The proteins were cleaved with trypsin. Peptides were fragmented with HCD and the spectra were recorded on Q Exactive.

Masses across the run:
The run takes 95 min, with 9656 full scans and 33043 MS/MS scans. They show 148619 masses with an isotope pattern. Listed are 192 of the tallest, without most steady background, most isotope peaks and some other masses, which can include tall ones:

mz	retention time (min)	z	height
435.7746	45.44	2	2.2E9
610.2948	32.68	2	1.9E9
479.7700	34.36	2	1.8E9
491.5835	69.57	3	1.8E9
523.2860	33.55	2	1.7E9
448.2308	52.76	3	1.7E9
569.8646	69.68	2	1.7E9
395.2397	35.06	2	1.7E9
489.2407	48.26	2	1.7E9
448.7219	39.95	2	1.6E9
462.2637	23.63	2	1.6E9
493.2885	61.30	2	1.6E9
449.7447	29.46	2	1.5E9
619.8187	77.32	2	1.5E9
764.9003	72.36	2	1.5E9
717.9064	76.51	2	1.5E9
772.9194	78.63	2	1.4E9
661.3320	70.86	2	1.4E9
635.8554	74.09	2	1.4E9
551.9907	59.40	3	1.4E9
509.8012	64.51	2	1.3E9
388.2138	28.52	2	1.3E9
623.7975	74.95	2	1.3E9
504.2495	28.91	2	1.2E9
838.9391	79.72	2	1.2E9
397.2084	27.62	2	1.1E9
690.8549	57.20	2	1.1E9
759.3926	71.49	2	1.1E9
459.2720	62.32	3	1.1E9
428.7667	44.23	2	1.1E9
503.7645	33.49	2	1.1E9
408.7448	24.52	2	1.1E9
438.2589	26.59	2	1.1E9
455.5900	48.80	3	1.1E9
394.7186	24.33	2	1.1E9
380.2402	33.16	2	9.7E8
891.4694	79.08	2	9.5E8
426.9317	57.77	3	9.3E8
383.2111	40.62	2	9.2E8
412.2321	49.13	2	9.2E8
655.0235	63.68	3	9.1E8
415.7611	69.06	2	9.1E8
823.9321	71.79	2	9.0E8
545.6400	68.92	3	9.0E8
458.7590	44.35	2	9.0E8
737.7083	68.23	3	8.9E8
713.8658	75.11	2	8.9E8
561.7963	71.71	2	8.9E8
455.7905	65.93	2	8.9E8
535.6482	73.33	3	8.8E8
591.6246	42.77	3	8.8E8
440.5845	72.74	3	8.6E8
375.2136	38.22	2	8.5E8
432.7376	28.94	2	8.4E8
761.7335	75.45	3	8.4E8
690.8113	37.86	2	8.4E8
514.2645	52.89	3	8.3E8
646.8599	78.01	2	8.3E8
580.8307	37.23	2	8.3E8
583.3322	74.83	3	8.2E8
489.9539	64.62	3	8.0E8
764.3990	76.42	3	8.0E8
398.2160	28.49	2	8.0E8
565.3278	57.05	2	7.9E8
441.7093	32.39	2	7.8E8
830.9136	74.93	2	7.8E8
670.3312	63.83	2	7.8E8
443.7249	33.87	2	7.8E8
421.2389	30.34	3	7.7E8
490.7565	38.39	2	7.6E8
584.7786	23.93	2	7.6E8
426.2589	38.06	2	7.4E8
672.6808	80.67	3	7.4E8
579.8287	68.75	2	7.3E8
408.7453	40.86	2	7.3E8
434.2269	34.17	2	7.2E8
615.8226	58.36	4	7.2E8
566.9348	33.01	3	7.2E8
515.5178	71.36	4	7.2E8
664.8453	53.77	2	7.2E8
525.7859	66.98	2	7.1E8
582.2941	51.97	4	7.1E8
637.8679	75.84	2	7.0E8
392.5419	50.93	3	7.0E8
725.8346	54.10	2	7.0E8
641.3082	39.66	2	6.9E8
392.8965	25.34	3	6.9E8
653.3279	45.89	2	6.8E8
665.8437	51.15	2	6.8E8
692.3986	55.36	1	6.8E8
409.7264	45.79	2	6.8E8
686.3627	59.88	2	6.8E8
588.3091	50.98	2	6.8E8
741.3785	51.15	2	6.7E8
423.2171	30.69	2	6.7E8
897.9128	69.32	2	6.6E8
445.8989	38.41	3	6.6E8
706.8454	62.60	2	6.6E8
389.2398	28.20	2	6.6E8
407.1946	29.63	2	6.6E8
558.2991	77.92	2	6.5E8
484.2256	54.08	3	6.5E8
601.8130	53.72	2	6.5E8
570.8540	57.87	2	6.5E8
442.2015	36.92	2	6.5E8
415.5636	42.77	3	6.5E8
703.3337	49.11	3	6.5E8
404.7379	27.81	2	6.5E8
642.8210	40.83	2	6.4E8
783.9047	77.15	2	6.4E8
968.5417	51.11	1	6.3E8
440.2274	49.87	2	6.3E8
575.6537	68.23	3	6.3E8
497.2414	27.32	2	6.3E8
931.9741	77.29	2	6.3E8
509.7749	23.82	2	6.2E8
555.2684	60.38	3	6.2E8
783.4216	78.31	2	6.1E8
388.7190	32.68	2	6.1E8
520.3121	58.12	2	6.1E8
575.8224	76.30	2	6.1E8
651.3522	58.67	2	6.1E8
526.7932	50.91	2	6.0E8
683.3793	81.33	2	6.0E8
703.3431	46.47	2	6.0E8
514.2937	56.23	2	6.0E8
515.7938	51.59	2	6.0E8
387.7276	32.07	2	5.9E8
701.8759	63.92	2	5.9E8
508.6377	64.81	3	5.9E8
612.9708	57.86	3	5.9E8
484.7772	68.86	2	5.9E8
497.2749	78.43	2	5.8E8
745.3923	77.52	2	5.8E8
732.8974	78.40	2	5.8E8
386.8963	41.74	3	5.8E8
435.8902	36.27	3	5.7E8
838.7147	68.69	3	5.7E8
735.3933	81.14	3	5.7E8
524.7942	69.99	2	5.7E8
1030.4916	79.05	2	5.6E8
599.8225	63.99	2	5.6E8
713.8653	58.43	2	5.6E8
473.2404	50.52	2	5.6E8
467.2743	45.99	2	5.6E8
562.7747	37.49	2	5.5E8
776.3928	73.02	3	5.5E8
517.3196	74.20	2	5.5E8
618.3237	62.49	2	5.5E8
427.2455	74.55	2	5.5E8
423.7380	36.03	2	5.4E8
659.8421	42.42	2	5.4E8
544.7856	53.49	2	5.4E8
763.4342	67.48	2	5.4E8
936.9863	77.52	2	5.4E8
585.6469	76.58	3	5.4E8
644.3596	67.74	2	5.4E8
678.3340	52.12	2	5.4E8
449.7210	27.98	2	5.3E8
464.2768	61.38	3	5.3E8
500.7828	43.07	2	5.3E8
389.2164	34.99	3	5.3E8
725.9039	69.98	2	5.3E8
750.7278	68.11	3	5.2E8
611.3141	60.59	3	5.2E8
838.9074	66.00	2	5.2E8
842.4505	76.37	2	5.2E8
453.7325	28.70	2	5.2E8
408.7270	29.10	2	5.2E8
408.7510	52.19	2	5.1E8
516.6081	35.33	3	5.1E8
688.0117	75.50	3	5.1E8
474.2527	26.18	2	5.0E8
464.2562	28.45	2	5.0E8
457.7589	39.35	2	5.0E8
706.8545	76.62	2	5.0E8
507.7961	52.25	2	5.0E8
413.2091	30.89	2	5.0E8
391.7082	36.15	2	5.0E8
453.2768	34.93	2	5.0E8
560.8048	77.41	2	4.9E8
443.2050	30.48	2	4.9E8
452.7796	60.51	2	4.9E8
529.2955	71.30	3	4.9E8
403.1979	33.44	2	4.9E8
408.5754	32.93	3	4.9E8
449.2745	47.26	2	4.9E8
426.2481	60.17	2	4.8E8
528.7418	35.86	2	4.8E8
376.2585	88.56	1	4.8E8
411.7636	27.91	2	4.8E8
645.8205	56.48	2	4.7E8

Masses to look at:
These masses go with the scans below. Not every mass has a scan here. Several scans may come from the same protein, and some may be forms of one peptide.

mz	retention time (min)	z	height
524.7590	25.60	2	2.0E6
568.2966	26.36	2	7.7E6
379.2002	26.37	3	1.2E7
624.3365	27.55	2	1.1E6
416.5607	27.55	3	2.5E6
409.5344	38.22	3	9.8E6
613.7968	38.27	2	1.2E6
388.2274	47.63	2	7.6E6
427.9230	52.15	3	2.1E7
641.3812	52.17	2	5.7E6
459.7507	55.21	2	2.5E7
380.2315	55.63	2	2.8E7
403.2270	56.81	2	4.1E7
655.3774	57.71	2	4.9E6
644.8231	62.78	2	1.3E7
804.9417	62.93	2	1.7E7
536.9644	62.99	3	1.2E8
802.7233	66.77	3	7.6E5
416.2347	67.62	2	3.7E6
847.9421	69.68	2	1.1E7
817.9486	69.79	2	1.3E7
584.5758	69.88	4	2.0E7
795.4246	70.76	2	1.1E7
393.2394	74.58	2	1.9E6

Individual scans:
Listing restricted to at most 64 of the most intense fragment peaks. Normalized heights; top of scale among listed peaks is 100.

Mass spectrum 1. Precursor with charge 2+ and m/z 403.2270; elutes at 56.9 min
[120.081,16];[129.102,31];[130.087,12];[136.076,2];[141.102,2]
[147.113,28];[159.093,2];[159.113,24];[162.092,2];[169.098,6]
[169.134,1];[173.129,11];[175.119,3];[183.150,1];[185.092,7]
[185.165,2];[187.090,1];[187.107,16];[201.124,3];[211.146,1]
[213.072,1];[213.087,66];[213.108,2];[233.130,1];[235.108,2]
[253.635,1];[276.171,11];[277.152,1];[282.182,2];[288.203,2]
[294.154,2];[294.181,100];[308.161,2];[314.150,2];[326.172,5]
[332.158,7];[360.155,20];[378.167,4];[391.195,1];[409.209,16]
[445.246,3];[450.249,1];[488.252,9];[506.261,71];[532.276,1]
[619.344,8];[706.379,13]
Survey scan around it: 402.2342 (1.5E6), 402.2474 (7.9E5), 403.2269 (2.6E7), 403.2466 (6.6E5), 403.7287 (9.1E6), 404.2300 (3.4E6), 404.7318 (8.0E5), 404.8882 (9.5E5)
Candidate peptides:
- VSLPDFK - confident
Assignments: imm F 120.08 | y1-H2O 129.10 | y1-NH3 130.09 | y1 147.11 | a2 159.11 | b2-H2O 169.10 | internal SL-CO 173.13 | internal LP-CO 183.15 | internal PD-CO 185.09 | b2 187.11 | internal SL 201.12 | internal LP 211.15 | internal PD 213.09 | y4++ 253.64 | y2-H2O 276.17 | y2-NH3 277.15 | b3-H2O 282.18 | y2 294.18 | internal LPD 326.17 | internal PDF 360.16 | y3-H2O 391.20 | y3 409.21 | y4-H2O 488.25 | y4 506.26 | y5 619.34 | y6 706.38

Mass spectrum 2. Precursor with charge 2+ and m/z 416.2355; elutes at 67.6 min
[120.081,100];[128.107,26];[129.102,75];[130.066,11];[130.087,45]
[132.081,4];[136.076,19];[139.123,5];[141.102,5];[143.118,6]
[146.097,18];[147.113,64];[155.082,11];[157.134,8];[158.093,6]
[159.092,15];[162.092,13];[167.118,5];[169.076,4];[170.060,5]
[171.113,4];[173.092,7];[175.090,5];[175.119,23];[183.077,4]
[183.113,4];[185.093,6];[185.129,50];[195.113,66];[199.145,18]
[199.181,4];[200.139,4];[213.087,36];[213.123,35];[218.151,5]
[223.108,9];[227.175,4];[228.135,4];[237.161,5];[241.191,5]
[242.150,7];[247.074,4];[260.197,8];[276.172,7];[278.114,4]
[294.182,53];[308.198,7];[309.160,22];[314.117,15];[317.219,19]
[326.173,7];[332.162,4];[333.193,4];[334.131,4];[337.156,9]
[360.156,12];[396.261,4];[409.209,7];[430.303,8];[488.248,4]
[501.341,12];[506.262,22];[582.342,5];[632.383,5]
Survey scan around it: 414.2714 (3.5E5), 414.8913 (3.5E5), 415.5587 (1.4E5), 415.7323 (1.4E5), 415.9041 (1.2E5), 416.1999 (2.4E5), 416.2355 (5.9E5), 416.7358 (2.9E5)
Relative to scan 1, this peptide measures about 26.02 Da heavier. Recurring here: that scan's y1, y2, y3 and y4. Moved by the same mass: scan 1's b2 to 213.12.
Candidate peptides:
- (+26.02)-VSLPDFK - fairly confident
Assignments: imm F 120.08 | y1-H2O 129.10 | y1-NH3 130.09 | y1 147.11 | internal PD-CO 185.09 | a2 185.13 | b2-H2O 195.11 | internal PD 213.09 | b2 213.12 | y2-H2O 276.17 | y2 294.18 | b3-H2O 308.20 | internal LPD 326.17 | internal PDF 360.16 | y3 409.21 | y4-H2O 488.25 | y4 506.26

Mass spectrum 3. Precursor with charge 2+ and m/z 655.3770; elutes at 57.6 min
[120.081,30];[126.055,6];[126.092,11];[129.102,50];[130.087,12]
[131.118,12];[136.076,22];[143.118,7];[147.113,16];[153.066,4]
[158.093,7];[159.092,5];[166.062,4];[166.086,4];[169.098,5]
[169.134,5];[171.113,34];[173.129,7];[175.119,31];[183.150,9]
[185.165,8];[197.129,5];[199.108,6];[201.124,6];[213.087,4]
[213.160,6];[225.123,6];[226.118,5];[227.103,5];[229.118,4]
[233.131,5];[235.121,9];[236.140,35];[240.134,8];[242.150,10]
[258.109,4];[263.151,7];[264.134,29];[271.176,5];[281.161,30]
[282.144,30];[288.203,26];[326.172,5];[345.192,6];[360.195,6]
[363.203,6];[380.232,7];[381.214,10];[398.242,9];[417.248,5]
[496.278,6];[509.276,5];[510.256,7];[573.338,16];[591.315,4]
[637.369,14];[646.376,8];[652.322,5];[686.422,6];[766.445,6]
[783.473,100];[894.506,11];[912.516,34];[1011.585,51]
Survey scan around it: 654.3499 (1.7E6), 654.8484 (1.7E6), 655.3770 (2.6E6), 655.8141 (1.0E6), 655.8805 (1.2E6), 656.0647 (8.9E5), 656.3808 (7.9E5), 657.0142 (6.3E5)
Candidate peptides:
- (+42.01)-QKVEPLGVELR - leaning
- QK(+42.01)VEPLGVELR - doubtful
The site of the modification is ambiguous.
Assignments for the first candidate: internal LG-CO 143.12 | y1-NH3 158.09 | internal LG 171.11 | y1 175.12 | internal EP-CO 199.11 | internal VE-CO 201.12 | internal EP 227.10 | internal VE 229.12 | a2 271.18 | b2-H2O 281.16 | b2-NH3 282.14 | y2 288.20 | internal VEP 326.17 | b3-H2O 380.23 | b3-NH3 381.21 | b3 398.24 | y3 417.25 | internal PLGVE 496.28 | b4-H2O 509.28 | b4-NH3 510.26 | y5 573.34 | parent-H2O++ 646.38 | y6 686.42 | y7-NH3 766.45 | y7 783.47 | y8-H2O 894.51 | y8 912.52 | y9 1011.59

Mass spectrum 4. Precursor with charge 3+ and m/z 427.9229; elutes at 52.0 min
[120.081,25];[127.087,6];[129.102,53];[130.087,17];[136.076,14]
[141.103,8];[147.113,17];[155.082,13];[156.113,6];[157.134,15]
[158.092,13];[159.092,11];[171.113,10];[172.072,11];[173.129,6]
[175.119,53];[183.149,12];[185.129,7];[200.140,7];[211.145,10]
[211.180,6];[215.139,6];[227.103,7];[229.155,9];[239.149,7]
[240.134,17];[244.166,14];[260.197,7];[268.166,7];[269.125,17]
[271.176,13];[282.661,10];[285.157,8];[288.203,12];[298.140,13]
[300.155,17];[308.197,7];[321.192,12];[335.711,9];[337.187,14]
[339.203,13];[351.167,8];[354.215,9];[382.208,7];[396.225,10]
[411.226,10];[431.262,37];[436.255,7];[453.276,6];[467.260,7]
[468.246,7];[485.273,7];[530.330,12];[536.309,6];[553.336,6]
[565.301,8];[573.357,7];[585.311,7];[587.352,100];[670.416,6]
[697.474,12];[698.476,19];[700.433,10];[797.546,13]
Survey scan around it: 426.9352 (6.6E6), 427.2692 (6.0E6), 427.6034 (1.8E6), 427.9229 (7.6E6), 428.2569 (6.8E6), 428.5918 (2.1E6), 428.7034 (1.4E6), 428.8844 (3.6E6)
Candidate peptides:
- QKVEPLGVE(+14.02)LR - fairly confident
Assignments: b2-H2O++ 120.08 | y1-NH3 158.09 | internal LG 171.11 | y1 175.12 | internal PL-CO 183.15 | internal PL 211.15 | internal EP 227.10 | b2-H2O 239.15 | b2-NH3 240.13 | internal PLG 268.17 | y2-NH3 271.18 | b5-H2O++ 282.66 | y2 288.20 | internal GVE(+14.02) 300.16 | b3-NH3 339.20 | y3 431.26 | b4-H2O 467.26 | b4-NH3 468.25 | b4 485.27 | y4 530.33 | b5-NH3 565.30 | y5 587.35 | y6 700.43

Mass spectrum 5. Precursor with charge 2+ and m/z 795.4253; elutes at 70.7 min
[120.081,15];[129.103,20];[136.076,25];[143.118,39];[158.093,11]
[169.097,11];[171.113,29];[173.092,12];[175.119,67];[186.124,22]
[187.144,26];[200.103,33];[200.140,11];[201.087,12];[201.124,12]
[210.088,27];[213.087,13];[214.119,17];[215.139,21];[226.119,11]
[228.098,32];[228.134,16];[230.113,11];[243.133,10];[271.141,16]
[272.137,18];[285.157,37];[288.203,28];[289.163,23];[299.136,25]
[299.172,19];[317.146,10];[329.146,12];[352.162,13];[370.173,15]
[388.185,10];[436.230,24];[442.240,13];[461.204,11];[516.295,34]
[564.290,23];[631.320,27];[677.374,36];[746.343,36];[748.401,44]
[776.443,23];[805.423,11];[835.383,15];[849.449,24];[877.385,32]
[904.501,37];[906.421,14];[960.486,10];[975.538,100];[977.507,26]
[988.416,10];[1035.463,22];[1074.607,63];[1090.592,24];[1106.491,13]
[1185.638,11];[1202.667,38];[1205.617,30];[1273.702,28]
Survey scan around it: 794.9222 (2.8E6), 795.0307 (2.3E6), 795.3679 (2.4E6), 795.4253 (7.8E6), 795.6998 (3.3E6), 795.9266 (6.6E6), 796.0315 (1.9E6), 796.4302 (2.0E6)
Candidate peptides:
- GSTAAQVAQVLQFNR - confident
Assignments: imm F 120.08 | internal VA-CO 143.12 | y1-NH3 158.09 | internal VA 171.11 | internal TA 173.09 | y1 175.12 | internal AQ 200.10 | internal QV-CO 200.14 | b3-H2O 228.10 | internal QV 228.13 | internal AAQ 271.14 | y2-NH3 272.14 | y2 289.16 | b4-H2O 299.14 | internal AQV 299.17 | b4 317.15 | b5-H2O 370.17 | b5 388.19 | y3 436.23 | y4 564.29 | y5 677.37 | y6 776.44 | y7 904.50 | y8 975.54 | y9 1074.61 | y10-NH3 1185.64 | y10 1202.67 | y11 1273.70

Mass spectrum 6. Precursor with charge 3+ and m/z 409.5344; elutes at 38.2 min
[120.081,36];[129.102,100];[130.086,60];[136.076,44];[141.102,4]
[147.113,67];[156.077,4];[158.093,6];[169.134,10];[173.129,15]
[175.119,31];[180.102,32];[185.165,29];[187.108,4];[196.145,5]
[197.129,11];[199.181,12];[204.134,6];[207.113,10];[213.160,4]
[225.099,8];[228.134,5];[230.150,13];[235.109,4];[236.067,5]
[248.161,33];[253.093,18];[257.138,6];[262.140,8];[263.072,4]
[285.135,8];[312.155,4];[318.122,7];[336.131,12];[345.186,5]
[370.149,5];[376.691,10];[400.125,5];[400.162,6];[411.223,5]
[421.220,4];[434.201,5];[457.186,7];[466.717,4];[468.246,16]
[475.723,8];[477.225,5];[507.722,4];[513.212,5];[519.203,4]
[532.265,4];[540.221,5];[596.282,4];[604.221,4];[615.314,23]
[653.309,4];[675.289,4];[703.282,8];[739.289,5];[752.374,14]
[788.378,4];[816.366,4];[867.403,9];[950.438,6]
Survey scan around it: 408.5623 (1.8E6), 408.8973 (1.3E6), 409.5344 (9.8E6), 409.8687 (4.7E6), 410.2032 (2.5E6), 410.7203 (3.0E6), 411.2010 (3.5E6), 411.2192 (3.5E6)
Candidate peptides:
- VLM(+15.99)DHFGYTK - confident
Assignments: imm F 120.08 | y1-H2O 129.10 | y1-NH3 130.09 | imm Y 136.08 | y1 147.11 | a2 185.17 | b2 213.16 | internal DH-CO 225.10 | y2-H2O 230.15 | y2 248.16 | internal DH 253.09 | internal HF-CO 257.14 | internal M(+15.99)D 263.07 | internal HF 285.14 | y6++ 376.69 | internal DHF 400.16 | y3 411.22 | y7++ 434.20 | internal DHFG 457.19 | y4 468.25 | y8-CH4SO++ 475.72 | y8++ 507.72 | internal LM(+15.99)DH 513.21 | y5 615.31 | y6 752.37 | a7 788.38 | b7 816.37 | y7 867.40 | y8-CH4SO 950.44

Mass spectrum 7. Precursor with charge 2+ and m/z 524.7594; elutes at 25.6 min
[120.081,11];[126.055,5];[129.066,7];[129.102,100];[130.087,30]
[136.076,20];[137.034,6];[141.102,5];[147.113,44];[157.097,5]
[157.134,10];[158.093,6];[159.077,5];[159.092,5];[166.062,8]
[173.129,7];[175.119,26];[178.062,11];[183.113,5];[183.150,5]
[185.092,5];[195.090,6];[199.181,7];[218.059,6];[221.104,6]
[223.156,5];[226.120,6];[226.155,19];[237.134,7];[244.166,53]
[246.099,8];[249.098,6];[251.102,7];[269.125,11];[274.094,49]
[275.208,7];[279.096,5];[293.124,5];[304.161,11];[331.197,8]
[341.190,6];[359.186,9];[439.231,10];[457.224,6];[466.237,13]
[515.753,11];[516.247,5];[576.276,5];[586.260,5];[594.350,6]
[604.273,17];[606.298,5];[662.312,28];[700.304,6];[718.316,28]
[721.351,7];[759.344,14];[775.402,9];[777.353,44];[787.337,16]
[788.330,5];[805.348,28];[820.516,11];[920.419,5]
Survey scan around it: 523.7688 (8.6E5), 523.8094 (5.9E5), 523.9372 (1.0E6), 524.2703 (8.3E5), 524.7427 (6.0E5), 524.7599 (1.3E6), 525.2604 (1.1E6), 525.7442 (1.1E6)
Candidate peptides:
- EERKM(+15.99)DPK - tentative
Assignments: y1-H2O 129.10 | y1-NH3 130.09 | y1 147.11 | y2-H2O 226.16 | y2 244.17 | y3 359.19 | parent-H2O++ 515.75 | parent-NH3++ 516.25 | a6 777.35 | b6-H2O 787.34 | b6-NH3 788.33 | b6 805.35

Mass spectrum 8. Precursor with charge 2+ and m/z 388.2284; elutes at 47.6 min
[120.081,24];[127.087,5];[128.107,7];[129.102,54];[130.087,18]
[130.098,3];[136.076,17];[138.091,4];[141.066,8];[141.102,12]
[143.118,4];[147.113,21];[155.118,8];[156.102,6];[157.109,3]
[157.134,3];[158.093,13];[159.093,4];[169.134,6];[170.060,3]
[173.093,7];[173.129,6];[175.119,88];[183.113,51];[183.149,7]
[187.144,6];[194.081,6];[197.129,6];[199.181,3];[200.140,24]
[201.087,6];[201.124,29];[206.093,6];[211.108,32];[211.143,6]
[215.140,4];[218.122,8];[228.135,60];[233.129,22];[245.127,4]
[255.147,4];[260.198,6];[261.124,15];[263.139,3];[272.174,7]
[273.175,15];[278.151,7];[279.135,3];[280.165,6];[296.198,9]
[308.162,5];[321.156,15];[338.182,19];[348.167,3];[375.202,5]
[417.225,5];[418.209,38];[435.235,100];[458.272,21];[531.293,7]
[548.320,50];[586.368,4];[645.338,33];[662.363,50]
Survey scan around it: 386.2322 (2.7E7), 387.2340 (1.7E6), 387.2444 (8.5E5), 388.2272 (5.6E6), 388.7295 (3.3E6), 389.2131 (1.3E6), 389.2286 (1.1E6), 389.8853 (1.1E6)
Candidate peptides:
- LGGIM(+15.99)LR - fairly confident
Assignments: a2 143.12 | y1-H2O 157.11 | y1-NH3 158.09 | y1 175.12 | a3 200.14 | b3 228.14 | internal IM(+15.99)-CO 233.13 | internal IM(+15.99) 261.12 | y3-H2O 417.23 | y3-NH3 418.21 | y3 435.24 | y4-NH3 531.29 | y4 548.32 | y6-NH3 645.34 | y6 662.36

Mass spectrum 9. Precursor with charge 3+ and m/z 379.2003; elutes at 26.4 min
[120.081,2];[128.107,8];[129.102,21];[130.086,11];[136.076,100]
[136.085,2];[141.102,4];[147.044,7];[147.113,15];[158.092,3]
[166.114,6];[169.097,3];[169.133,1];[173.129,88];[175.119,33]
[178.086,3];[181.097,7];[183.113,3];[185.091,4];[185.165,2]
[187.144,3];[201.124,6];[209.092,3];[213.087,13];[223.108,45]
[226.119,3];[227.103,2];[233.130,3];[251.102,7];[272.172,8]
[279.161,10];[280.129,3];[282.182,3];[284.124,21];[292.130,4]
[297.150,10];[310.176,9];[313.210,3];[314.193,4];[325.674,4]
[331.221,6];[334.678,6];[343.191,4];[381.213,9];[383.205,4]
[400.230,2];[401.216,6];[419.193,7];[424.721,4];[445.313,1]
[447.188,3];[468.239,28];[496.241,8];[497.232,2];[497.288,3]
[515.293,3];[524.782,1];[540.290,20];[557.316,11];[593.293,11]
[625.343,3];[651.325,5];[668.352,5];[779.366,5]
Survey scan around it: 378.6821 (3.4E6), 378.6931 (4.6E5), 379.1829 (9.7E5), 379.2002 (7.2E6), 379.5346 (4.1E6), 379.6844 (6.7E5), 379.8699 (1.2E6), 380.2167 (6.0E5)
Candidate peptides:
- SLSYQPERR - confident
Assignments: imm Y 136.08 | y1-NH3 158.09 | y2++ 166.11 | a2 173.13 | y1 175.12 | b2-H2O 183.11 | b2 201.12 | internal PE-H2O 209.09 | internal SY-CO 223.11 | internal QP 226.12 | internal PE 227.10 | internal SY 251.10 | y4++ 279.16 | internal YQ 292.13 | y2-H2O 313.21 | y2-NH3 314.19 | y2 331.22 | y5-NH3++ 334.68 | y5++ 343.19 | internal PER 383.21 | y6++ 424.72 | y7++ 468.24 | y8++ 524.78 | y4-NH3 540.29 | y4 557.32 | y5-NH3 668.35

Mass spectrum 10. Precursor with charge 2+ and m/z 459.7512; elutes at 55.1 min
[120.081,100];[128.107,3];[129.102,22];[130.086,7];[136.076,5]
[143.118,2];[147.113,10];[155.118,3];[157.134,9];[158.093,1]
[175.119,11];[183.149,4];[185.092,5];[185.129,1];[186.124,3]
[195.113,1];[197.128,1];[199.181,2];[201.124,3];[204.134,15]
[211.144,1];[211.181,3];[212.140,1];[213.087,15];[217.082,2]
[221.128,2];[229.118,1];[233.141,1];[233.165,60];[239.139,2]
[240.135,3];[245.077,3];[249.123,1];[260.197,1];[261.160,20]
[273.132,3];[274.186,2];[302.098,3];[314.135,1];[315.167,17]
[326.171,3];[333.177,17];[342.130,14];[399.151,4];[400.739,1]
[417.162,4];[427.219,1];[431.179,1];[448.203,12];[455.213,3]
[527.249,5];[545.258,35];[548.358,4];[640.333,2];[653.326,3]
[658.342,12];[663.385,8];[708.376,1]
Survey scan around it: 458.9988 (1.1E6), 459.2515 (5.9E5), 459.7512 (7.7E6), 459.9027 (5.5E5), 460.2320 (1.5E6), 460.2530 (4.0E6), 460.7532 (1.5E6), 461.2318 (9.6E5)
Candidate peptides:
- FLLPDEGK - tentative
- FILPDEGK - tentative
Leucine and isoleucine cannot be told apart here.
Assignments for the first candidate: imm F 120.08 | y1-H2O 129.10 | y1-NH3 130.09 | y1 147.11 | internal LP-CO 183.15 | internal PD-CO 185.09 | y2-H2O 186.12 | y2 204.13 | internal LP 211.14 | internal PD 213.09 | internal DE-CO 217.08 | a2 233.17 | internal DE 245.08 | b2 261.16 | y5++ 273.13 | internal DEG 302.10 | y3-H2O 315.17 | internal LPD 326.17 | y3 333.18 | internal PDE 342.13 | internal PDEG 399.15 | y4-NH3 431.18 | y4 448.20 | internal LPDE 455.21 | y5-H2O 527.25 | y5 545.26 | y6-H2O 640.33 | y6 658.34

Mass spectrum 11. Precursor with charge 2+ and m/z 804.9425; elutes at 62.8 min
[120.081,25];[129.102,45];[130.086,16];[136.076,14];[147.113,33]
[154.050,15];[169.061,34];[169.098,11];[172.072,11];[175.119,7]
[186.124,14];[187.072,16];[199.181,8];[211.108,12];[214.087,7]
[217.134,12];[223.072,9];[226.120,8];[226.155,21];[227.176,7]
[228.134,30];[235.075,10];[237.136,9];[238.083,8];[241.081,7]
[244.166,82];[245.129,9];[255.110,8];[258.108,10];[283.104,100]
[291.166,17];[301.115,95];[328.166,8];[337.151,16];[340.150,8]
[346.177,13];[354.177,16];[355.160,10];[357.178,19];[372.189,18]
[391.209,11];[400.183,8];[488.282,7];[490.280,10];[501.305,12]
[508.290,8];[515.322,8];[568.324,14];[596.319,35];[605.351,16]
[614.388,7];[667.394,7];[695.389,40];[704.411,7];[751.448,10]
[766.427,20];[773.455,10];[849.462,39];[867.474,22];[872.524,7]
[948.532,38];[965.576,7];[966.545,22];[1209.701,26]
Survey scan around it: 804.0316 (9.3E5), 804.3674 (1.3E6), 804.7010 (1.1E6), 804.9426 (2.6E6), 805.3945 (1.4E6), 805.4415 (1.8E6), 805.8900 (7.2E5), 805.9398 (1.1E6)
Candidate peptides:
- EGNVPFTLHVATVPK - confident
Assignments: imm F 120.08 | y1-H2O 129.10 | y1-NH3 130.09 | y1 147.11 | b2-H2O 169.06 | b2 187.07 | y2-H2O 226.16 | y2 244.17 | b3-H2O 283.10 | b3 301.12 | internal PFT-H2O 328.17 | internal PFT 346.18 | a4 372.19 | b4 400.18 | y5 515.32 | internal PFTLH 596.32 | y11++ 605.35 | y6 614.39 | internal PFTLHV 695.39 | y7 751.45 | y9 965.58 | y11 1209.70

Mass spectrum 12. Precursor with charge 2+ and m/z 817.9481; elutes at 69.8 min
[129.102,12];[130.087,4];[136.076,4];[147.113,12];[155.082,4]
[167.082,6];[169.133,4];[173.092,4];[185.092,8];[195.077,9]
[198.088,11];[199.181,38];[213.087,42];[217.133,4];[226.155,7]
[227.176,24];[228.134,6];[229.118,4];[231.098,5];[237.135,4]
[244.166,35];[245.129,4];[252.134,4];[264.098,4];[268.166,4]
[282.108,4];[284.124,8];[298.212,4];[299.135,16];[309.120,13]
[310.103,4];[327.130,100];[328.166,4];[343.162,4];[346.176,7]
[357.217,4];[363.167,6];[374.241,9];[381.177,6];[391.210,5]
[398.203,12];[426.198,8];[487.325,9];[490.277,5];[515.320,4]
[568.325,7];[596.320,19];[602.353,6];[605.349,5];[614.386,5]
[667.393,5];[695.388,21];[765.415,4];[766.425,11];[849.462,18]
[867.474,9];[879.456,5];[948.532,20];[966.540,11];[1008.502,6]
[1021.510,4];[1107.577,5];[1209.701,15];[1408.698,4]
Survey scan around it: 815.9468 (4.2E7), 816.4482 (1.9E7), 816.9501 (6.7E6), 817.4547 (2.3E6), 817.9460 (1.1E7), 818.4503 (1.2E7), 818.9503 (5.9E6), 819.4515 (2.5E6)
Relative to scan 11, this peptide measures about 26.01 Da heavier. Shared peaks include that scan's y1, y2, y5, y6, y11 and y11++. Moved by the same mass: that scan's b2 to 213.09, b3 to 327.13, b4 to 426.20.
Candidate peptides:
- (+26.02)-EGNVPFTLHVATVPK - leaning
Assignments: y1-H2O 129.10 | y1-NH3 130.09 | y1 147.11 | internal AT-H2O 155.08 | internal AT 173.09 | a2 185.09 | b2-H2O 195.08 | b2 213.09 | internal PF-CO 217.13 | y2-H2O 226.16 | internal HV 237.14 | y2 244.17 | internal PF 245.13 | a3 299.14 | b3-H2O 309.12 | b3-NH3 310.10 | b3 327.13 | internal PFT-H2O 328.17 | internal PFT 346.18 | a4 398.20 | b4 426.20 | y5 515.32 | internal PFTLH 596.32 | y11++ 605.35 | y6 614.39 | internal PFTLHV 695.39 | b9 1021.51 | y11 1209.70

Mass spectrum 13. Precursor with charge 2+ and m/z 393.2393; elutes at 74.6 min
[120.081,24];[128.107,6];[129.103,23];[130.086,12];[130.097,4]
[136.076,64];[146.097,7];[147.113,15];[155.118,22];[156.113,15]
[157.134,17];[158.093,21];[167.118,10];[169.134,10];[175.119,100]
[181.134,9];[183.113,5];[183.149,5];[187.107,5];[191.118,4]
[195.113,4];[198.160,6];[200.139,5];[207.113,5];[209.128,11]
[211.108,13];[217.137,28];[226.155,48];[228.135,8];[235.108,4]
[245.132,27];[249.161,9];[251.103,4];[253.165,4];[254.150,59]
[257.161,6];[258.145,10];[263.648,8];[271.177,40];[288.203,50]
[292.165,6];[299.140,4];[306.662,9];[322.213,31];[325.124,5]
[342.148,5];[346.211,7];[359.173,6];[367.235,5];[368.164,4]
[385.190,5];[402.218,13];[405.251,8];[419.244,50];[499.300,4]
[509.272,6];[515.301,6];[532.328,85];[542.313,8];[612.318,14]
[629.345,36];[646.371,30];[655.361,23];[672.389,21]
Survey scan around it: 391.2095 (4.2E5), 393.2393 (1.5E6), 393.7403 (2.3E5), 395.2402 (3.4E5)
Candidate peptides:
- (+26.02)-LGGIMLR - fairly confident
Assignments: y1-NH3 158.09 | a2 169.13 | y1 175.12 | internal IM-CO 217.14 | a3 226.16 | internal GGI 228.14 | internal IM 245.13 | b3 254.15 | y2-NH3 271.18 | y2 288.20 | internal GGIM 359.17 | b4 367.24 | y3-NH3 402.22 | y3 419.24 | y4-NH3 515.30 | y4 532.33 | y6-NH3 629.35 | y6 646.37

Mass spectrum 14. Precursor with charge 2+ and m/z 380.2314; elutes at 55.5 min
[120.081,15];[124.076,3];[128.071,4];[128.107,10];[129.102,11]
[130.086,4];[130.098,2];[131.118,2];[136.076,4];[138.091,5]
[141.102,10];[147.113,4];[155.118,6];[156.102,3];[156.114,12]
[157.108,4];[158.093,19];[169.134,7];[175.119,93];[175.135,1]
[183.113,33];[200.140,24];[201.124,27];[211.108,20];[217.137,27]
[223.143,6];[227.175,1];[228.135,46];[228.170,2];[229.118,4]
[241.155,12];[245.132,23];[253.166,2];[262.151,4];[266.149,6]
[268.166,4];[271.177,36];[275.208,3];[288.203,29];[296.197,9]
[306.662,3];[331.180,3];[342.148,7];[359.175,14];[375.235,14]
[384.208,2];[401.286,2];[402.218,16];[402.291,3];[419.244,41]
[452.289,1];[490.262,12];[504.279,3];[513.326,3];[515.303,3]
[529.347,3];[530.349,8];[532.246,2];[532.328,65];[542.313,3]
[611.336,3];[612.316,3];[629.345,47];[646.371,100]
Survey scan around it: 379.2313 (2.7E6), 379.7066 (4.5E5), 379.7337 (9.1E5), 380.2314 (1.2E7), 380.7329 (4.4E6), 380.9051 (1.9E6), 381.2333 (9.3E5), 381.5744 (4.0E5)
Compared with scan 8, the neutral mass is about 15.99 Da lighter. Shared peaks include that scan's b3 and y1. Moved by the same mass: scan 8's y3 to 419.24, y4 to 532.33, y6 to 646.37.
Candidate peptides:
- LGGIMLR - confident
Assignments: y1-H2O 157.11 | y1-NH3 158.09 | y1 175.12 | a3 200.14 | internal IM-CO 217.14 | b3 228.14 | internal IM 245.13 | y2-NH3 271.18 | y2 288.20 | internal GGIM 359.18 | y3-NH3 402.22 | y3 419.24 | y4-NH3 515.30 | y4 532.33 | y6-NH3 629.35 | y6 646.37

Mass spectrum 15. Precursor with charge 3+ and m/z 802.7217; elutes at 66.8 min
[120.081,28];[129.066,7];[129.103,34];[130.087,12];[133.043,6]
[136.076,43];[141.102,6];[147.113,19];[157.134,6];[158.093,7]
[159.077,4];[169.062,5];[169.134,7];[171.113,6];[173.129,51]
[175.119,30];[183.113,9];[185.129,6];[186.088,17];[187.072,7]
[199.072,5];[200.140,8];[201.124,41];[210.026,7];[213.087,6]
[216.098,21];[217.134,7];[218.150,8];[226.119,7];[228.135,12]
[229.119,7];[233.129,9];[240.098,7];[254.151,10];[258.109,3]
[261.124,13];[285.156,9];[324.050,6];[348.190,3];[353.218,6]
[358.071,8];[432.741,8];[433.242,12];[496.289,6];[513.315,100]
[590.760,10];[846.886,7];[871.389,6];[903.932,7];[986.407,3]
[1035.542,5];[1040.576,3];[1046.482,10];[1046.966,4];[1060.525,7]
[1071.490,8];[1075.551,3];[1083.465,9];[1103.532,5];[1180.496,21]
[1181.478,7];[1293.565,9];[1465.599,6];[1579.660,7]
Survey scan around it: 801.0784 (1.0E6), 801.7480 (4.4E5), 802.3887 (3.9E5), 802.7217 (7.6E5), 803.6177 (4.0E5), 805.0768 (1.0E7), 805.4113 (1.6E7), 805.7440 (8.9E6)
Candidate peptides:
- SLLNGDIGEC(+57.02)RDNAYVDPQLR selected as M+1 - tentative
- SLLN(+0.98)GDIGEC(+57.02)RDNAYVDPQLR - doubtful
The 1 Da shift has two readings: isotope or deamidation.
Assignments for the first candidate: imm C(cam) 133.04 | imm Y 136.08 | y1-NH3 158.09 | a2 173.13 | y1 175.12 | b2-H2O 183.11 | b2 201.12 | internal LNG 285.16 | y4-NH3 496.29 | y4 513.32 | y14++ 846.89 | y18++ 1046.48 | y9 1075.55

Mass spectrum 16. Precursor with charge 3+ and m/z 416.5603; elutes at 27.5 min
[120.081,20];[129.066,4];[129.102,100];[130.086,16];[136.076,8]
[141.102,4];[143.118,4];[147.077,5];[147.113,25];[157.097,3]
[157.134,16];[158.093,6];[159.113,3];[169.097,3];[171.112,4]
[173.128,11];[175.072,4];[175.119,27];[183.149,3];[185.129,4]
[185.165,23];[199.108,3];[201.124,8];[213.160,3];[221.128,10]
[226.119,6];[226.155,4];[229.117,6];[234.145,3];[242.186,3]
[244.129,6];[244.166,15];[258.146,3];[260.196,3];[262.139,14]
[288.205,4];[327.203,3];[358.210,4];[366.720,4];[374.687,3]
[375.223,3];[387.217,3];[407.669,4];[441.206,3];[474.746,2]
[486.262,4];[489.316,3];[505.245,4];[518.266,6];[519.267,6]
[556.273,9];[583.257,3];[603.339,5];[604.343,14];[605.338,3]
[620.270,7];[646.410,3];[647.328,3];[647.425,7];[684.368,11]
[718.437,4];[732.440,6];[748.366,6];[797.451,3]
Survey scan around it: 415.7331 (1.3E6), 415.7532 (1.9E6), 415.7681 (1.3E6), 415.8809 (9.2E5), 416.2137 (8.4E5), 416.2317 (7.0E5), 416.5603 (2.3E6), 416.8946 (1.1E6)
Candidate peptides:
- LVSSLKDNM(+15.99)PK - confident
Assignments: y1-H2O 129.10 | y1-NH3 130.09 | y1 147.11 | a2 185.17 | b2 213.16 | y2-H2O 226.16 | y2 244.17 | y3-CH4SO 327.20 | y6++ 374.69 | y8++ 474.75 | y9-CH4SO++ 486.26 | y4 505.25 | y9++ 518.27 | y5-CH4SO 556.27 | y5 620.27 | y6-CH4SO 684.37 | y6 748.37 | y7-CH4SO 797.45

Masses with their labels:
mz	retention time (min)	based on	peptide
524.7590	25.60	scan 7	EERKM(+15.99)DPK (uncertain)
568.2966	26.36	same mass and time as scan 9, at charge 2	SLSYQPERR
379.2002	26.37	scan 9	SLSYQPERR
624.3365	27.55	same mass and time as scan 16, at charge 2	LVSSLKDNM(+15.99)PK
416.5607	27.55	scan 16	LVSSLKDNM(+15.99)PK
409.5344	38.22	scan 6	VLM(+15.99)DHFGYTK
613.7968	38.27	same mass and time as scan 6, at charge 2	VLM(+15.99)DHFGYTK
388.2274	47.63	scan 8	LGGIM(+15.99)LR
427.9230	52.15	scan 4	QKVEPLGVE(+14.02)LR
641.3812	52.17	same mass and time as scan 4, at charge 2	QKVEPLGVE(+14.02)LR
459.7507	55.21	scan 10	FLLPDEGK (I or L uncertain)
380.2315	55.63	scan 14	LGGIMLR
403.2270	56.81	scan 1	VSLPDFK
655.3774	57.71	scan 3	(+42.01)-QKVEPLGVELR (uncertain)
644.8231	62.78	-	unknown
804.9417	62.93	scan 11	EGNVPFTLHVATVPK
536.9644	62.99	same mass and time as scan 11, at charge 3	EGNVPFTLHVATVPK
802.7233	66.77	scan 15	SLLNGDIGEC(+57.02)RDNAYVDPQLR selected as M+1 (uncertain)
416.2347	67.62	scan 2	(+26.02)-VSLPDFK
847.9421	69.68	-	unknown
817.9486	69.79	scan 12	(+26.02)-EGNVPFTLHVATVPK (uncertain)
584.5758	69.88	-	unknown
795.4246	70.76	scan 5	GSTAAQVAQVLQFNR
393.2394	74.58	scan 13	(+26.02)-LGGIMLR